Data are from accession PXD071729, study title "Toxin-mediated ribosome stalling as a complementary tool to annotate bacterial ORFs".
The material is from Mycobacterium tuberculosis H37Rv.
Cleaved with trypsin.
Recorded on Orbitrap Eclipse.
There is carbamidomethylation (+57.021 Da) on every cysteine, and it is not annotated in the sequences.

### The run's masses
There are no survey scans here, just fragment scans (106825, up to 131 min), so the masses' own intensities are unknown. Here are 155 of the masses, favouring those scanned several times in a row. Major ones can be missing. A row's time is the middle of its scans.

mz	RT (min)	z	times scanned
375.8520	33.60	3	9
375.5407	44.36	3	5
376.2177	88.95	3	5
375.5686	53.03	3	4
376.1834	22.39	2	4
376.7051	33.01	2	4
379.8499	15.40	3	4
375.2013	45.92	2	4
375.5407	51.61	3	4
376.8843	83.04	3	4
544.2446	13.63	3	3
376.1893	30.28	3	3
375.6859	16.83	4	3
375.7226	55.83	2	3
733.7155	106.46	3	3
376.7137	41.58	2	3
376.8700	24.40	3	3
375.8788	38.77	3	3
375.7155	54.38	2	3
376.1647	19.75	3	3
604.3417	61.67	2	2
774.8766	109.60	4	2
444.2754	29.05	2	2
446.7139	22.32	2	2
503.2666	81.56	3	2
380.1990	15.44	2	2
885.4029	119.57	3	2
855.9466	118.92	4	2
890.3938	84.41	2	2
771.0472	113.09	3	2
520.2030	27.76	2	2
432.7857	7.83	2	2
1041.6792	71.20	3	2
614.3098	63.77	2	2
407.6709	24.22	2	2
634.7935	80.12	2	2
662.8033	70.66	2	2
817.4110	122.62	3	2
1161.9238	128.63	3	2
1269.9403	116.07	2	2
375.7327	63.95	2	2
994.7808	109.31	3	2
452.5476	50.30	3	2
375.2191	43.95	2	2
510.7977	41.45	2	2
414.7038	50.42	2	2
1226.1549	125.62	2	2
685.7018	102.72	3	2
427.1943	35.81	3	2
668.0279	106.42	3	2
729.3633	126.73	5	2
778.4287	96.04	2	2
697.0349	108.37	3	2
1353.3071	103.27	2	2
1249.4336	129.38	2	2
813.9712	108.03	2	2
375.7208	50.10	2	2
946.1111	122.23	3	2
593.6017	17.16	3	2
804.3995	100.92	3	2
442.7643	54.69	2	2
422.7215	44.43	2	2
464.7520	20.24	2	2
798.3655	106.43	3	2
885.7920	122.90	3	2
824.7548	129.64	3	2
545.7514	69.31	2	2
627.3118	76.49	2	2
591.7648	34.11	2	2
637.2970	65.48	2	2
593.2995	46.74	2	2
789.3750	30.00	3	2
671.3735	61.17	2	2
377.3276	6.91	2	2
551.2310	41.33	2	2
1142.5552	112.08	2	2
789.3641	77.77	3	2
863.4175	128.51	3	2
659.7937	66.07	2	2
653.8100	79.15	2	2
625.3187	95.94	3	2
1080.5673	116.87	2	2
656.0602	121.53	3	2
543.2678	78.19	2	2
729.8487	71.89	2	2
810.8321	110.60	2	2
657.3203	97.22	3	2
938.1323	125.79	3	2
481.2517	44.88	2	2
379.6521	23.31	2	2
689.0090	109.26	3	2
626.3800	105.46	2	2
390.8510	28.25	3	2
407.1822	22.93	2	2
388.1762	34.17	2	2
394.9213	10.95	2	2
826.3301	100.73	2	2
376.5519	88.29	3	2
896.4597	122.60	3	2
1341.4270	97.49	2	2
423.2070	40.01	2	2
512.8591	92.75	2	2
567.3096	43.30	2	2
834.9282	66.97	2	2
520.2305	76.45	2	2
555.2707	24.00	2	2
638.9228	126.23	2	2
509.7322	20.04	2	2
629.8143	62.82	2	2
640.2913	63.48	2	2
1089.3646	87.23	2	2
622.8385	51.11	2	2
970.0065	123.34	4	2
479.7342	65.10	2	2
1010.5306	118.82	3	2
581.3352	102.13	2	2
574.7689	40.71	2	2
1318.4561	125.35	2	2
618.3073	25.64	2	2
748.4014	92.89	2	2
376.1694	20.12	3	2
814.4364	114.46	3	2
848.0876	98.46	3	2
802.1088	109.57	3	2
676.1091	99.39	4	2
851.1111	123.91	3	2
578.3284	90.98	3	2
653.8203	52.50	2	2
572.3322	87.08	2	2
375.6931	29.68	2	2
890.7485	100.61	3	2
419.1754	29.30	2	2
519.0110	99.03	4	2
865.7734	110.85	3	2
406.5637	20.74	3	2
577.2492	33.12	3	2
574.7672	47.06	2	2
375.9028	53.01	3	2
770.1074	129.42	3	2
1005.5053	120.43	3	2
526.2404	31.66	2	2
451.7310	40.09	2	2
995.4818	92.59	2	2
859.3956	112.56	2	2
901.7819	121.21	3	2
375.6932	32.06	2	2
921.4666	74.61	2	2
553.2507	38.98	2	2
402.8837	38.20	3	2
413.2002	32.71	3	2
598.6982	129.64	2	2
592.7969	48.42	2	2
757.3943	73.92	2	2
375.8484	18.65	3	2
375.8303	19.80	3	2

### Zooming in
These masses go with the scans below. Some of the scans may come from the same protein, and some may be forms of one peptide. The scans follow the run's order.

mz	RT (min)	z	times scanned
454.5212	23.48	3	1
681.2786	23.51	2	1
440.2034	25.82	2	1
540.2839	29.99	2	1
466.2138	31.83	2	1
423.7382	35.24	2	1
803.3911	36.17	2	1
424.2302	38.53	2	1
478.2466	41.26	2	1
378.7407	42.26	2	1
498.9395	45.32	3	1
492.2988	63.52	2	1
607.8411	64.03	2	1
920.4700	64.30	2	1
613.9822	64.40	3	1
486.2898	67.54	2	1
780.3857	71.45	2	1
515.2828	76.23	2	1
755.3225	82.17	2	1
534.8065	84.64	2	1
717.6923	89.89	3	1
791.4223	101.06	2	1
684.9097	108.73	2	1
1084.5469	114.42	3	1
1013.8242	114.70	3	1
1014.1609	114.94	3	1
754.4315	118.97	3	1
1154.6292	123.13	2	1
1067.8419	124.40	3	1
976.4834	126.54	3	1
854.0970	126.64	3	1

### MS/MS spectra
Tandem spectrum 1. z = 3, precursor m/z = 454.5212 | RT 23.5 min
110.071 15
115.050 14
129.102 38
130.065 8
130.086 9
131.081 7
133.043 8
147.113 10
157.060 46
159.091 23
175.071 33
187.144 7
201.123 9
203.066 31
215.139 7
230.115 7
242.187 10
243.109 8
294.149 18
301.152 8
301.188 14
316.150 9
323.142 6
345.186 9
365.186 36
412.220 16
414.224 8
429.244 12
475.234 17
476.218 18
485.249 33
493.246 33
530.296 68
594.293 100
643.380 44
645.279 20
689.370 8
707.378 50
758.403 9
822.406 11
Call: NQQCWCGSGHK
Certainty: 90%
Assignments:
y_1: 147.11
y_5: 485.25
y_6: 645.28
y_6++: 323.14
b_2: 243.11
y_1-H2O: 129.10
y_1-NH3: 130.09
imm H: 110.07
imm C(cam): 133.04
imm W: 159.09
Probable second peptide in the scan: SDLTQAM(+15.99)K, charge 2, m/z 455.22; its peaks: b_2 203.07, y_2 294.15, b_3 316.15, y_3 365.19, y_4 493.25, y_5 594.29, y_6 707.38, y_7 822.41

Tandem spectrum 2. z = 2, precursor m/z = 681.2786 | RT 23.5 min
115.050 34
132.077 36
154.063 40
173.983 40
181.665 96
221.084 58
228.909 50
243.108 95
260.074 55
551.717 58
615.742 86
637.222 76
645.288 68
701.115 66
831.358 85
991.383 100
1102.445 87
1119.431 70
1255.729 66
Call: NQQCWCGSGHK
Certainty: 90%
Assignments:
y_6: 645.29
y_7: 831.36
y_8: 991.38
y_9: 1119.43
b_2: 243.11
y_9-NH3++: 551.72
y_10-NH3++: 615.74

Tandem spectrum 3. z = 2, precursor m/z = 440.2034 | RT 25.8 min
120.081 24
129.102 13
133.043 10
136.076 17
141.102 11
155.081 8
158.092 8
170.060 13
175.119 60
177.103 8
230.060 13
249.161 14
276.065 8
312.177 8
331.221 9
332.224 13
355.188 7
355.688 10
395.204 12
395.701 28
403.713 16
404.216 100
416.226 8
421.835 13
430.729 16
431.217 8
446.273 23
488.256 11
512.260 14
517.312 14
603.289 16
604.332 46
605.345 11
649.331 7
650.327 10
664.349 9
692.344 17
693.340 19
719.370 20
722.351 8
Call: CDGTSALR
Certainty: 99%
Assignments:
y_1: 175.12
y_4: 446.27
y_7: 719.37
b_2: 276.07
y_1-NH3: 158.09
a_1: 133.04

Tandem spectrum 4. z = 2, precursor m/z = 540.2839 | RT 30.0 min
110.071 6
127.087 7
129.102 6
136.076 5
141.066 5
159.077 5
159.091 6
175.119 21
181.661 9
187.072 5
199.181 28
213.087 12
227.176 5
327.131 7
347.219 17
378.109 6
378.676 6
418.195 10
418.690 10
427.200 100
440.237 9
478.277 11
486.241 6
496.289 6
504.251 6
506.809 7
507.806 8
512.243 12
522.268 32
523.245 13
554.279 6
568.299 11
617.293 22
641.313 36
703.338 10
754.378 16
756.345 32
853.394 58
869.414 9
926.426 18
Call: LLPDSGNAHR
Certainty: 99%
Assignments:
y_1: 175.12
y_5: 554.28
y_6: 641.31
y_7: 756.35
y_7++: 378.68
y_8: 853.39
y_8++: 427.20
b_2: 227.18
y_8-H2O++: 418.20
y_8-NH3++: 418.69
a_2: 199.18
internal PD: 213.09
imm H: 110.07
Probable second peptide in the scan: GPGDWQAGHR, charge 2, m/z 540.75; its peaks: b_4 327.13, y_4 440.24, y_5 568.30, y_6 754.38, y_8 926.43

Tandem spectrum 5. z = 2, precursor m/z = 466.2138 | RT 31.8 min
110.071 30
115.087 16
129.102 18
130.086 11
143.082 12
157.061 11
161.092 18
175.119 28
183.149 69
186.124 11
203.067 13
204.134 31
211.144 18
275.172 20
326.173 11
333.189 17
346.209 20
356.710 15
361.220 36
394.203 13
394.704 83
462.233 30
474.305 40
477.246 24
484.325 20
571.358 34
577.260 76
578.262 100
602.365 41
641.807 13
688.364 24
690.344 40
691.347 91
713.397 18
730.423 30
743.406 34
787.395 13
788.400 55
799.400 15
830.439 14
Call: no confident match
Some peaks fit a peptide that may have been co-isolated: AAPLDEASR, charge 2, m/z 465.24; its peaks: b_2 143.08, y_1 175.12, y_3 333.19, y_4 462.23, y_5 577.26, y_6 690.34, y_7 787.40

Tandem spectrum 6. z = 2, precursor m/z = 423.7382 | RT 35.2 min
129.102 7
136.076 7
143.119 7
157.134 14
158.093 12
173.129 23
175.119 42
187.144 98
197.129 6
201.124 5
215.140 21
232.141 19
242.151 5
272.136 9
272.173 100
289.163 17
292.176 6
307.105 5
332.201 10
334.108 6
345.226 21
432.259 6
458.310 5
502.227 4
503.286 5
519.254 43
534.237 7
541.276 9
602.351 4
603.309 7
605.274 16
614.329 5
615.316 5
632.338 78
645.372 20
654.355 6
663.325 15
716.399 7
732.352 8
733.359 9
Call: TLITENR
Certainty: 98%
Assignments:
y_1: 175.12
y_2: 289.16
y_4: 519.25
y_5: 632.34
b_2: 215.14
y_1-NH3: 158.09
y_2-NH3: 272.14
y_4-NH3: 502.23
y_5-H2O: 614.33
y_5-NH3: 615.32
b_2-H2O: 197.13
a_2: 187.14

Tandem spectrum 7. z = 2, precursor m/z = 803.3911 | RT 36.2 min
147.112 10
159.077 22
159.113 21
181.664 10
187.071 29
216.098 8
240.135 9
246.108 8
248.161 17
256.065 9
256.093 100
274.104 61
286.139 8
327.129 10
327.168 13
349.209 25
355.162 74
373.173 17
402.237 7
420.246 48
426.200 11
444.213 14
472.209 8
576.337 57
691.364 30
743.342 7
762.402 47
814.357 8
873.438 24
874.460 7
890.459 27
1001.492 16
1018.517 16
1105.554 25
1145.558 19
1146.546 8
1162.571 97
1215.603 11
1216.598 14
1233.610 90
Call: DASVAGSQQADGVATTK
Certainty: 99%
Assignments:
y_1: 147.11
y_2: 248.16
y_3: 349.21
y_4: 420.25
y_6: 576.34
y_7: 691.36
y_8: 762.40
y_9: 890.46
y_10: 1018.52
y_11: 1105.55
y_12: 1162.57
y_13: 1233.61
b_2: 187.07
b_3: 274.10
b_4: 373.17
b_5: 444.21
y_4-H2O: 402.24
y_9-NH3: 873.44
y_10-NH3: 1001.49
y_13-H2O: 1215.60
b_3-H2O: 256.09
b_4-H2O: 355.16
b_5-H2O: 426.20
a_2: 159.08
a_3: 246.11
internal SQ: 216.10
y_13-H2O iso1: 1216.60

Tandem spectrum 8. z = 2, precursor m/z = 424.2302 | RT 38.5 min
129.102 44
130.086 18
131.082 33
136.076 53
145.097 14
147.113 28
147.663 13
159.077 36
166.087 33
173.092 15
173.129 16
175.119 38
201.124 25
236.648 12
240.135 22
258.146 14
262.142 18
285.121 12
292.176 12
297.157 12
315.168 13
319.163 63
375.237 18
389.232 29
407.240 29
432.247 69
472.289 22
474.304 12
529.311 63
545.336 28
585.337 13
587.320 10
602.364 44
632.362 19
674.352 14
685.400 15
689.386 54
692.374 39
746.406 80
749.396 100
Call: TGGSILGDK
Certainty: 99%
Assignments:
y_1: 147.11
y_2: 262.14
y_3: 319.16
y_4: 432.25
y_5: 545.34
y_6: 632.36
y_7: 689.39
y_8: 746.41
b_2: 159.08
y_1-H2O: 129.10
y_1-NH3: 130.09
b_4-H2O: 285.12
a_2: 131.08
internal GSI-H2O: 240.14
internal GSI: 258.15
internal GGSI: 315.17

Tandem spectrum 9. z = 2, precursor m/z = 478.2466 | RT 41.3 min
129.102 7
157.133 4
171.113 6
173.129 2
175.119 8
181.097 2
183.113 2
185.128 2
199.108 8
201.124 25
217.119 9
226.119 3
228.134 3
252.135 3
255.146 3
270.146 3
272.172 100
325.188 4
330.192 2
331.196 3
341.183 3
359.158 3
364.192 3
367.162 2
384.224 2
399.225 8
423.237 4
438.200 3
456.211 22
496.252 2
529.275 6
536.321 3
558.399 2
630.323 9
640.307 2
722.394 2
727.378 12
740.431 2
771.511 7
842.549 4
Call: DLPTAADPR
Certainty: 99%
Assignments:
y_1: 175.12
y_2: 272.17
y_5: 529.28
y_6: 630.32
y_7: 727.38
y_7++: 364.19
y_2-NH3: 255.15
a_2: 201.12
internal PT-CO: 171.11
internal PT-H2O: 181.10
internal PT: 199.11
internal PTA-H2O: 252.14
internal PTA: 270.15
internal PTAA: 341.18
internal TAAD: 359.16
internal PTAAD: 456.21

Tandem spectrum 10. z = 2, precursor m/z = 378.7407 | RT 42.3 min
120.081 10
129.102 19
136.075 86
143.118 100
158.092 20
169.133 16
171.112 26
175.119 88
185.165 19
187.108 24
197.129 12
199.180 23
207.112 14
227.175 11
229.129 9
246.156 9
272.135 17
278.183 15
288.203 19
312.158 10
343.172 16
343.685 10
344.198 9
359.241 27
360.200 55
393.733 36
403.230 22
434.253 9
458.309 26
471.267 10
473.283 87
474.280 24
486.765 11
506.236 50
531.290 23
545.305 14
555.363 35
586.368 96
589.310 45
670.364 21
Call: AVLLANR
Certainty: 90%
Assignments:
y_1: 175.12
y_3: 360.20
y_4: 473.28
y_5: 586.37
b_2: 171.11
y_1-NH3: 158.09
y_2-NH3: 272.14
y_3-NH3: 343.17
a_2: 143.12
internal LL-CO: 199.18
internal LL: 227.18

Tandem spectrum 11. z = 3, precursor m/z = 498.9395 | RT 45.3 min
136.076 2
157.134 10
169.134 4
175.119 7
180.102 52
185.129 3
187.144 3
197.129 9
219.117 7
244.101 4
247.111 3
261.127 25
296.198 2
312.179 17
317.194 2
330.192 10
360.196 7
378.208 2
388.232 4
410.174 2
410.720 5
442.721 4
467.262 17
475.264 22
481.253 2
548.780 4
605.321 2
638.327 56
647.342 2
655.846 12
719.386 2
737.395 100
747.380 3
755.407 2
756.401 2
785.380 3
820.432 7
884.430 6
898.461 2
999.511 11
Call: AITLVESTRPDHR
Certainty: 90%
Assignments:
y_1: 175.12
y_2: 312.18
y_9++: 548.78
y_10++: 605.32
y_11++: 655.85
b_2: 185.13
a_2: 157.13
Probable second peptide in the scan: LM(+15.99)VYSAAAR, charge 2, m/z 499.26; its peaks: b_2 261.13, y_3 317.19, b_3 360.20, y_4 388.23, y_5 475.26, y_6 638.33, y_7 737.40, y_8 884.43

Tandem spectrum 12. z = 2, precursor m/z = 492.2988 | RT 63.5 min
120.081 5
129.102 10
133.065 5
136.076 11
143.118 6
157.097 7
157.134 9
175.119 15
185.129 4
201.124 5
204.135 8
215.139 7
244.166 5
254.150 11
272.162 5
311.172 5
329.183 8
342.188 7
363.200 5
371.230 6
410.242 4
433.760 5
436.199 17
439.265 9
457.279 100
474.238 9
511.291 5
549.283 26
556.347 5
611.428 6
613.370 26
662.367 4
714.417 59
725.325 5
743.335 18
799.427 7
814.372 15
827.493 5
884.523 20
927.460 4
Call: VGITGVPGVGK
Certainty: 99%
Assignments:
y_2: 204.14
y_5: 457.28
y_6: 556.35
y_7: 613.37
y_8: 714.42
y_10: 884.52
b_2: 157.10
b_4: 371.23
y_10-H2O++: 433.76
b_5-H2O: 410.24
a_2: 129.10
internal IT: 215.14
internal GVP: 254.15
internal GIT: 272.16
internal GVPG: 311.17
internal GITG: 329.18

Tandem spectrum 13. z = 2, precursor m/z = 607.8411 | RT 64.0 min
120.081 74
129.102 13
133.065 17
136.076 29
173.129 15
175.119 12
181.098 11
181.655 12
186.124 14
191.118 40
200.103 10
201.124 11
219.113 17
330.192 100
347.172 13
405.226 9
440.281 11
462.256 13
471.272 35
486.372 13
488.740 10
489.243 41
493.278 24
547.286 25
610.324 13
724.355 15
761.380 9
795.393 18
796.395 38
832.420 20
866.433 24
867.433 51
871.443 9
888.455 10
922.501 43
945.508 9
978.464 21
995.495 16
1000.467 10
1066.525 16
Call: VAVLAVDPSSTR
Certainty: 90%
Assignments:
y_1: 175.12
y_5: 547.29
y_7: 761.38
y_8: 832.42
y_9: 945.51
Probable second peptide in the scan: FAQAADFSVEK, charge 2, m/z 606.80; its peaks: b_2 219.11, b_3 347.17, y_4 462.26, y_6 724.36, y_7 795.39, y_8 866.43

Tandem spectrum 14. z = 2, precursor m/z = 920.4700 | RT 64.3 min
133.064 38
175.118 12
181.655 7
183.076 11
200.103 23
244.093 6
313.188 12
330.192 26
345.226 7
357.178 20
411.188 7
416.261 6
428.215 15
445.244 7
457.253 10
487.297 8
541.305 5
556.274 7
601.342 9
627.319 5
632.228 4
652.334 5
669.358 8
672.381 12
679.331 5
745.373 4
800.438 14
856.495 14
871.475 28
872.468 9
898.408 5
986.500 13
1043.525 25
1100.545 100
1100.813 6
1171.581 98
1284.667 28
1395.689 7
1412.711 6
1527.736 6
Call: AQLDQLAGGDAQANAAAVR
Certainty: 99%
Assignments:
y_1: 175.12
y_3: 345.23
y_4: 416.26
y_5: 487.30
y_6: 601.34
y_7: 672.38
y_8: 800.44
y_9: 871.48
y_10: 986.50
y_11: 1043.53
y_12: 1100.55
y_13: 1171.58
y_14: 1284.67
y_15: 1412.71
y_16: 1527.74
b_2: 200.10
b_3: 313.19
b_4: 428.22
b_5: 556.27
b_6: 669.36
y_15-NH3: 1395.69
b_2-NH3: 183.08
b_4-NH3: 411.19
b_6-NH3: 652.33
internal DQ: 244.09
internal QLD: 357.18

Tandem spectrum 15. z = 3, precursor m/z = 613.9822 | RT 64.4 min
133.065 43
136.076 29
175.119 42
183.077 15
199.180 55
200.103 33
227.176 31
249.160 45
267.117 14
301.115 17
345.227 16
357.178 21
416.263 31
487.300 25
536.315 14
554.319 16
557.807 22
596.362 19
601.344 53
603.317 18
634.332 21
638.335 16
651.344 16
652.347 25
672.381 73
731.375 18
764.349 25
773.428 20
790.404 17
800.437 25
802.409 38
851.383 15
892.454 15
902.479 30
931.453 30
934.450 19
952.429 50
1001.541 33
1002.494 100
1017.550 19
Same neutral mass as scan 14, in a different charge state and at about the same time. The peaks in common include that scan's b_2, y_1, y_3, y_4, y_5, y_6, y_7 and y_8.
Call: AQLDQLAGGDAQANAAAVR
Certainty: 90%
Assignments:
y_1: 175.12
y_3: 345.23
y_4: 416.26
y_5: 487.30
y_6: 601.34
y_7: 672.38
y_8: 800.44
b_2: 200.10
y_14-NH3++: 634.33
b_2-NH3: 183.08
b_6-H2O: 651.34
internal AGGD: 301.12
internal QLD: 357.18

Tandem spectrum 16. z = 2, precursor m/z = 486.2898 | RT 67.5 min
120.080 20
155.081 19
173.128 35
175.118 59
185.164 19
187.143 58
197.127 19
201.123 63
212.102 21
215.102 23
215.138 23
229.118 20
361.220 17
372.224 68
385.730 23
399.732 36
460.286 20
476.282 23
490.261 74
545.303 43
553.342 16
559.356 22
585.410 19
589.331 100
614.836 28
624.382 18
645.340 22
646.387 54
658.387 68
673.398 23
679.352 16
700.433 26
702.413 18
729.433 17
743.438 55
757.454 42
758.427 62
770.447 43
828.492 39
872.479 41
Call: SIPNVLATR at M+1
Certainty: 90%
Assignments:
y_1: 175.12
y_4: 460.29
y_5: 559.36
y_6: 673.40
y_7: 770.45
y_7++: 385.73
b_2: 201.12
a_2: 173.13

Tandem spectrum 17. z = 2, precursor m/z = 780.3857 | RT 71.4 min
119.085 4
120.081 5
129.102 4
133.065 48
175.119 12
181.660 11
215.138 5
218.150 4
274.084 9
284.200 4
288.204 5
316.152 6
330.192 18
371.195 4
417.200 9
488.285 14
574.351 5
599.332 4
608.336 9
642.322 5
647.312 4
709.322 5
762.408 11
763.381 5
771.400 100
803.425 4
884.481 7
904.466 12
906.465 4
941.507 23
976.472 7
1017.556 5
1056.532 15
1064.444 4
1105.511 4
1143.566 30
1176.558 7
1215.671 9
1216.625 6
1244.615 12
Call: SDLTSDGLPADAIER
Certainty: 99%
Assignments:
y_1: 175.12
y_4: 488.29
y_7: 771.40
y_8: 884.48
y_9: 941.51
y_10: 1056.53
y_11: 1143.57
y_12: 1244.62
b_3: 316.15
b_4: 417.20
internal LT: 215.14
internal ADAI: 371.20

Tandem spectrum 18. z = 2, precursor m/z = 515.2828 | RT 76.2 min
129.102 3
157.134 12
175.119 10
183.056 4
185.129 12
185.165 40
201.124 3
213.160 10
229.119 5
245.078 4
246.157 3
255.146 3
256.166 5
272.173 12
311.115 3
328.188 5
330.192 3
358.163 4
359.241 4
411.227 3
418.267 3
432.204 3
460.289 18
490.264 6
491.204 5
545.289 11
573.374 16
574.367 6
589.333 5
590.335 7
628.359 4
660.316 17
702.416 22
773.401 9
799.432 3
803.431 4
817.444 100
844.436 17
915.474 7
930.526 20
Call: LAALDLCPR at M+1
Certainty: 90%
Not ruled out: (+42.01)-VDAEIVVSR, probability 5%
The fragments do not clearly separate these candidates.
Assignments under the best match:
y_1: 175.12
y_2: 272.17
y_3: 432.20
y_4: 545.29
y_5: 660.32
y_6: 773.40
y_7: 844.44
y_8: 915.47
b_2: 185.13
b_3: 256.17
y_2-NH3: 255.15
a_2: 157.13
Probable second peptide in the scan: VLDELTLAR, charge 2, m/z 515.30; its peaks: b_2 213.16, y_2 246.16, b_3 328.19, y_3 359.24, y_4 460.29, y_5 573.37, y_6 702.42, y_7 817.44, y_8 930.53

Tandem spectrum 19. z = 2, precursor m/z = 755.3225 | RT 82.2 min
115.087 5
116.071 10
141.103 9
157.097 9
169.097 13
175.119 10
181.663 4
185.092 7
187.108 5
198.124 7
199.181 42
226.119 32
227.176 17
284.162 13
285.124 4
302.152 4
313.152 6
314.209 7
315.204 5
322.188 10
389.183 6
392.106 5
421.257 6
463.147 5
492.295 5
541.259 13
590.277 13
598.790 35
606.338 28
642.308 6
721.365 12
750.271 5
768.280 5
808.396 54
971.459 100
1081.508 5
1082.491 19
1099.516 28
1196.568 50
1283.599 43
Call: CCAAASFIDTEPAP
Certainty: 90%
Assignments:
y_1: 116.07
y_2: 187.11
y_3: 284.16
b_3: 392.11
b_4: 463.15
b_7: 768.28
y_2-H2O: 169.10
b_7-H2O: 750.27
Probable second peptide in the scan: LISPQYSDNAVFR, charge 2, m/z 755.39; its peaks: y_1 175.12, b_2 227.18, b_3 314.21, y_2 322.19, y_3 421.26, y_4 492.30, y_5 606.34, y_6 721.37, y_7 808.40, y_8 971.46, y_9 1099.52, y_10 1196.57, y_11 1283.60

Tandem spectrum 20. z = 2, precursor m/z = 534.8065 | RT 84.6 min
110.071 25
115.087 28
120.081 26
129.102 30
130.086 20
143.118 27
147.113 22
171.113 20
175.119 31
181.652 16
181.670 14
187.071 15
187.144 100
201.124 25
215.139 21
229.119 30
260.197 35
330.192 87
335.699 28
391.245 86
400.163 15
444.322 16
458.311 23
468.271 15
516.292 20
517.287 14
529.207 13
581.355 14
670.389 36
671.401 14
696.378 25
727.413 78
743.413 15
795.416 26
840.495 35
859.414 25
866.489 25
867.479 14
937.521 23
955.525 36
Call: IDLGPDLVAR
Certainty: 99%
Assignments:
y_1: 175.12
y_4: 458.31
y_6: 670.39
y_6++: 335.70
y_7: 727.41
y_8: 840.50
y_9: 955.53
b_2: 229.12
y_9-H2O: 937.52
a_2: 201.12

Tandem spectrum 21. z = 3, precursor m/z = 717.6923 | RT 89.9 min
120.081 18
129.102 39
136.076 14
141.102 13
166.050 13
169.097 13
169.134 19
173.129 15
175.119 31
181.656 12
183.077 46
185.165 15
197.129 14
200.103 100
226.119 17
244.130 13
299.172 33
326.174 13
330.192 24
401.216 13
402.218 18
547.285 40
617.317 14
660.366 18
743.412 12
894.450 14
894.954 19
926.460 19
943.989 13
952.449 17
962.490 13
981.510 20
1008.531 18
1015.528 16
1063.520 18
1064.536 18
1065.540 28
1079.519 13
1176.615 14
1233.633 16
Call: unknown

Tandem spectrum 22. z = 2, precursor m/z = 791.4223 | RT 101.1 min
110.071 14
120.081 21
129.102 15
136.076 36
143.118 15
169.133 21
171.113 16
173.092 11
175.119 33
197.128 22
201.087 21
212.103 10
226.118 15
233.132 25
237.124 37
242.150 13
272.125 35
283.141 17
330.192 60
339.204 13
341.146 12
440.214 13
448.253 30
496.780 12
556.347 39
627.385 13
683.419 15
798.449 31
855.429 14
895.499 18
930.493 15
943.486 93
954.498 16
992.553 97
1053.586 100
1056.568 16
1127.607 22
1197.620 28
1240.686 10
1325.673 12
Call: AEAASVPSWPQILGR
Certainty: 90%
Assignments:
y_1: 175.12
y_6: 683.42
y_9: 1053.59
b_2: 201.09
b_3: 272.13
a_2: 173.09
internal PQI: 339.20
Probable second peptide in the scan: VAAAAYETAYGLTVPPPVIAENR, charge 3, m/z 791.75; its peaks: b_2 171.11, b_3 242.15, y_7 798.45, y_8 895.50, y_9 992.55

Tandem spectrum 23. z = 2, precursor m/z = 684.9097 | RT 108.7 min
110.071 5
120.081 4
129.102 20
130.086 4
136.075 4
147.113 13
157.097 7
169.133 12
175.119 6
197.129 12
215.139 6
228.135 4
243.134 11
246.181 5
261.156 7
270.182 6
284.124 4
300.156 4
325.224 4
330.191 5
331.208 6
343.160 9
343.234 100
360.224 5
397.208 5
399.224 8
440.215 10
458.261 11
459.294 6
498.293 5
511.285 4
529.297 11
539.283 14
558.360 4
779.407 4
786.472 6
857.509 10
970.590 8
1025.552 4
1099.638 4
Call: GVLELADIVVVNK
Certainty: 99%
Assignments:
y_1: 147.11
y_2: 261.16
y_3: 360.22
y_4: 459.29
y_5: 558.36
y_7: 786.47
y_8: 857.51
y_9: 970.59
y_10: 1099.64
b_2: 157.10
b_3: 270.18
b_4: 399.22
y_1-NH3: 130.09
a_2: 129.10
internal LAD: 300.16

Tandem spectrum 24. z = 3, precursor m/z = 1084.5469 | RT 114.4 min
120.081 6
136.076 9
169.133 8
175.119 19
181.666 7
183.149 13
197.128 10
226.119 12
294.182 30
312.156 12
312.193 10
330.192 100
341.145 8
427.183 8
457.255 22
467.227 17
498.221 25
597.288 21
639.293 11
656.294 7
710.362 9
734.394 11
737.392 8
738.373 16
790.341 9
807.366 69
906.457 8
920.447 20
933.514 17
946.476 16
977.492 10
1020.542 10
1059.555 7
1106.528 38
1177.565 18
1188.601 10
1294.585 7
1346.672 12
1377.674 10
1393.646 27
Call: VPPVDETPAAESAEPITAVSLAWLPAGDYER
Certainty: 90%
Assignments:
y_1: 175.12
y_3: 467.23
y_7: 807.37
y_8: 920.45
y_10: 1177.57
y_12: 1377.67
b_2: 197.13
b_3: 294.18
b_7: 738.37
b_9: 906.46
b_10: 977.49
b_11: 1106.53
b_14: 1393.65
y_7-NH3: 790.34
a_2: 169.13
internal PAG: 226.12
internal PVD: 312.16
internal PIT: 312.19
internal PAGD: 341.15
imm Y: 136.08

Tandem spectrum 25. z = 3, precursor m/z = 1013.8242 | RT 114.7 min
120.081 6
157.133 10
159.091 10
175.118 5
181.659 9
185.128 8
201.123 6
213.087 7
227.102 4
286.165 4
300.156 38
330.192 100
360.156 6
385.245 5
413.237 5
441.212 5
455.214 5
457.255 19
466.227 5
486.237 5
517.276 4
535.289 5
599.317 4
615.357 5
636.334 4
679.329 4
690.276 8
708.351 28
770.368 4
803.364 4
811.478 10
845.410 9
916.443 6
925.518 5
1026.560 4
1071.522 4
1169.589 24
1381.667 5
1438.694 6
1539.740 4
Call: ALDLWPDFAGSDLVTGPDGPVAHPLYCR
Certainty: 90%
Assignments:
y_1: 175.12
y_5: 708.35
y_6: 845.41
y_7: 916.44
y_10: 1169.59
y_12: 1381.67
y_13: 1438.69
y_14: 1539.74
y_14++: 770.37
b_2: 185.13
b_3: 300.16
b_4: 413.24
b_5: 599.32
a_2: 157.13
a_4: 385.25
internal VT: 201.12
internal PD: 213.09
internal PDF: 360.16
internal PDGPV: 466.23
internal PVAHPL: 615.36
imm F: 120.08
imm W: 159.09

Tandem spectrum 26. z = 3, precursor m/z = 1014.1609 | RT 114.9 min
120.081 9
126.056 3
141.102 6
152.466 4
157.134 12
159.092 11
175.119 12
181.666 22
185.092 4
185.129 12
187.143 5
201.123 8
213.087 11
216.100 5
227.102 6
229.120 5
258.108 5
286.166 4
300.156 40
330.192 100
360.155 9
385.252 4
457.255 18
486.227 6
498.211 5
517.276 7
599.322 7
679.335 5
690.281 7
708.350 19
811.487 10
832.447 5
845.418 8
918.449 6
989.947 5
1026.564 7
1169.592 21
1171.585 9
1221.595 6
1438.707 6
Call: ALDLWPDFAGSDLVTGPDGPVAHPLYCR at M+1
Certainty: 90%
Assignments:
y_1: 175.12
y_3: 498.21
y_5: 708.35
y_6: 845.42
y_10: 1169.59
y_13: 1438.71
b_2: 185.13
b_3: 300.16
b_5: 599.32
a_2: 157.13
internal AGS: 216.10
internal PDF: 360.16
imm F: 120.08
imm W: 159.09

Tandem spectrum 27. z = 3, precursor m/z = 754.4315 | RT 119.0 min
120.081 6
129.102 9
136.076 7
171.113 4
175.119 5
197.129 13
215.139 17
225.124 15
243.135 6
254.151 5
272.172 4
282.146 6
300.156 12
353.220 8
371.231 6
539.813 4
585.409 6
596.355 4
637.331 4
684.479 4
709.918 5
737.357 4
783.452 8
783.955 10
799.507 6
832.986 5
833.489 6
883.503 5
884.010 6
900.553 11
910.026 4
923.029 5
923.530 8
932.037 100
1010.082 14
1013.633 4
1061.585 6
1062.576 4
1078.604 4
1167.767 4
Call: EIGVPTVFNLLGPLTNPARPR
Certainty: 99%
Assignments:
y_1: 175.12
y_2: 272.17
y_10++: 539.81
y_13++: 709.92
y_14++: 783.45
y_15++: 832.99
y_16++: 883.50
y_17++: 932.04
y_19++: 1010.08
b_2: 243.14
b_3: 300.16
y_10-NH3: 1061.59
y_17-H2O++: 923.03
y_17-NH3++: 923.53
b_2-H2O: 225.12
b_3-H2O: 282.15
a_2: 215.14
internal IG: 171.11
internal VP: 197.13
internal GVP: 254.15
imm F: 120.08
y_14++ iso1: 783.96
y_15++ iso1: 833.49
y_16++ iso1: 884.01
Probable second peptide in the scan: LSSNNAQQELYLTDVIAILR, charge 3, m/z 754.41; its peaks: y_5 585.41, y_6 684.48, y_7 799.51, y_8 900.55, y_9 1013.63

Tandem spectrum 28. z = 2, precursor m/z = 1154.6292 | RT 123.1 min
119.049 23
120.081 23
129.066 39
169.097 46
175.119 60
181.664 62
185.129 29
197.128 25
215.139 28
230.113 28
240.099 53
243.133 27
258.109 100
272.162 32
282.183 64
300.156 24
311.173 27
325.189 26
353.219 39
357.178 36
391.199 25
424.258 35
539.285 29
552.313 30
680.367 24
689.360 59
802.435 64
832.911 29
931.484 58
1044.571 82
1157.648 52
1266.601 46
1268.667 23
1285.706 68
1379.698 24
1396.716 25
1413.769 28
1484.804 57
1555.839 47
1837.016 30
Call: AGELTPALAAQQILEIANLTDR
Certainty: 99%
Assignments:
y_1: 175.12
y_3: 391.20
y_6: 689.36
y_7: 802.44
y_8: 931.48
y_9: 1044.57
y_10: 1157.65
y_11: 1285.71
y_12: 1413.77
y_13: 1484.80
y_14: 1555.84
y_17: 1837.02
b_2: 129.07
b_3: 258.11
b_3-H2O: 240.10
a_3: 230.11
internal PA: 169.10
internal AL: 185.13
internal LT-H2O: 197.13
internal LT: 215.14
internal EL: 243.13
internal PAL: 282.18
internal GEL: 300.16
internal PALA: 353.22
internal PALAA: 424.26
internal PALAAQ: 552.31

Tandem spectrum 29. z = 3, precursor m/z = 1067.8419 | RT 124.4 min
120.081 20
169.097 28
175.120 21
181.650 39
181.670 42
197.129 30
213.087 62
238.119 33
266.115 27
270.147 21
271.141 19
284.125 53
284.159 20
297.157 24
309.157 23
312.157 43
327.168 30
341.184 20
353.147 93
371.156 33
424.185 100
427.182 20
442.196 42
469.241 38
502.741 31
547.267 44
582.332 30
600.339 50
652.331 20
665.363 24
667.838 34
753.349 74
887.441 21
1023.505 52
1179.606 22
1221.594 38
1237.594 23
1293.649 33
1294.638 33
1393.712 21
Call: no peptide assigned

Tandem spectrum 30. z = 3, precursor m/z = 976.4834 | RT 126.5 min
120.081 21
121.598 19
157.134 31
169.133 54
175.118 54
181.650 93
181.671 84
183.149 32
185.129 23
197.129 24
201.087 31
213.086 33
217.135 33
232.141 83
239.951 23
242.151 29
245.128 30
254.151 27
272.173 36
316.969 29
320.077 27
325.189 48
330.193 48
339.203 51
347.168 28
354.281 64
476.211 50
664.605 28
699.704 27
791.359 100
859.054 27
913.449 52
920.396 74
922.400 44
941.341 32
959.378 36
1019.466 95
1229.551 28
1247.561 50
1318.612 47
Call: ALLADLEAGCSAPVGAIAEVVESIDEDGR
Certainty: 90%
Assignments:
y_1: 175.12
y_2: 232.14
y_3: 347.17
y_4: 476.21
y_7: 791.36
y_8: 920.40
y_9: 1019.47
y_12: 1318.61
b_2: 185.13
a_2: 157.13
internal GAI: 242.15
internal PVG: 254.15
internal APVG: 325.19

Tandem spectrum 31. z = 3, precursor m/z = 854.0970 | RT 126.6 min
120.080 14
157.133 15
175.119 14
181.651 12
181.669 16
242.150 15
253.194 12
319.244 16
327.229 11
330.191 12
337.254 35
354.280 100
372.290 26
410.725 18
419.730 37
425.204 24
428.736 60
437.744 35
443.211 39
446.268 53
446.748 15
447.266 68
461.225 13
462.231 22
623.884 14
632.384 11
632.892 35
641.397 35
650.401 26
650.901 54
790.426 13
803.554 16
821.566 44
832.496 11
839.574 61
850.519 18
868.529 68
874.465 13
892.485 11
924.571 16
Call: none found

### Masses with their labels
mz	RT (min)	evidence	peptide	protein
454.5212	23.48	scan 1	NQQCWCGSGHK	Conserved protein (P95270)
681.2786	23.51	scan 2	NQQCWCGSGHK	Conserved protein (P95270)
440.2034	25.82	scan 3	CDGTSALR	fadD10
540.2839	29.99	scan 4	LLPDSGNAHR	Rv1496
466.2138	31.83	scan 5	unlabelled	-
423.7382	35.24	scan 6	TLITENR	fbiB
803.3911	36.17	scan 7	DASVAGSQQADGVATTK	lprA
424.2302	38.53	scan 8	TGGSILGDK	Rv1496
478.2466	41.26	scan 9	DLPTAADPR	hemC
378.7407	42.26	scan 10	AVLLANR	fadD10
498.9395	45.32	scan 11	AITLVESTRPDHR	Rv1496
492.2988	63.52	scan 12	VGITGVPGVGK	Rv1496
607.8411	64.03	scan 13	VAVLAVDPSSTR	Rv1496
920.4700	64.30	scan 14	AQLDQLAGGDAQANAAAVR	trpD
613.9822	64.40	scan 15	AQLDQLAGGDAQANAAAVR	trpD
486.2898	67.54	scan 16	SIPNVLATR at M+1	-
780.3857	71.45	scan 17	SDLTSDGLPADAIER	fbiB
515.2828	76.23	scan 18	LAALDLCPR at M+1	Rv0927c
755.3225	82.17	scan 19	CCAAASFIDTEPAP	Conserved protein (P95270)
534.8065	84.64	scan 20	IDLGPDLVAR	trpD
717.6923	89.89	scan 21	unlabelled	-
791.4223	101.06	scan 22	AEAASVPSWPQILGR	trpD
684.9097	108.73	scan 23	GVLELADIVVVNK	Rv1496
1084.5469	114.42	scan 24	VPPVDETPAAESAEPITAVSLAWLPAGDYER	Conserved protein (P95270)
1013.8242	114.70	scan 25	ALDLWPDFAGSDLVTGPDGPVAHPLYCR	Conserved protein (P95270)
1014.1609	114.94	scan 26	ALDLWPDFAGSDLVTGPDGPVAHPLYCR at M+1	Conserved protein (P95270)
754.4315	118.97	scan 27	EIGVPTVFNLLGPLTNPARPR	trpD
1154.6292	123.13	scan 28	AGELTPALAAQQILEIANLTDR	Rv1496
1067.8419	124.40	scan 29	unlabelled	-
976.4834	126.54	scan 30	ALLADLEAGCSAPVGAIAEVVESIDEDGR	hemC
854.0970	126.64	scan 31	unlabelled	-

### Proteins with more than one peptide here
- Scans 1, 2, 19, 24, 25 and 26: 4 peptides of Conserved protein (Rv1944c, P95270). These scans cover residues 44-102, 169-179 and 183-196 of its 196 residues.
- Scans 3 and 10: 2 peptides of Medium/long-chain-fatty-acid--[acyl-carrier-protein] ligase FadD10 (fadD10, P9WQ55). These scans cover residues 36-43 and 186-192 of its 540 residues.
- Scans 4, 8, 11, 12, 13, 23 and 28: 7 peptides of Probable GTPase Rv1496 (Rv1496, P9WPZ1). These scans cover residues 31-43, 53-73, 91-111, 195-207 and 315-336 of its 336 residues.
- Scans 6 and 17: 2 peptides of Bifunctional F420 biosynthesis protein FbiB (fbiB, P9WP79). These scans cover residues 92-98 and 319-333 of its 448 residues.
- Scans 9 and 30: 2 peptides of Porphobilinogen deaminase (hemC, P9WMP3). These scans cover residues 76-84 and 225-253 of its 309 residues.
- Scans 14, 15, 20, 22 and 27: 4 peptides of Anthranilate phosphoribosyltransferase (trpD, P9WFX5). These scans cover residues 19-33, 158-167, 195-215 and 284-302 of its 370 residues.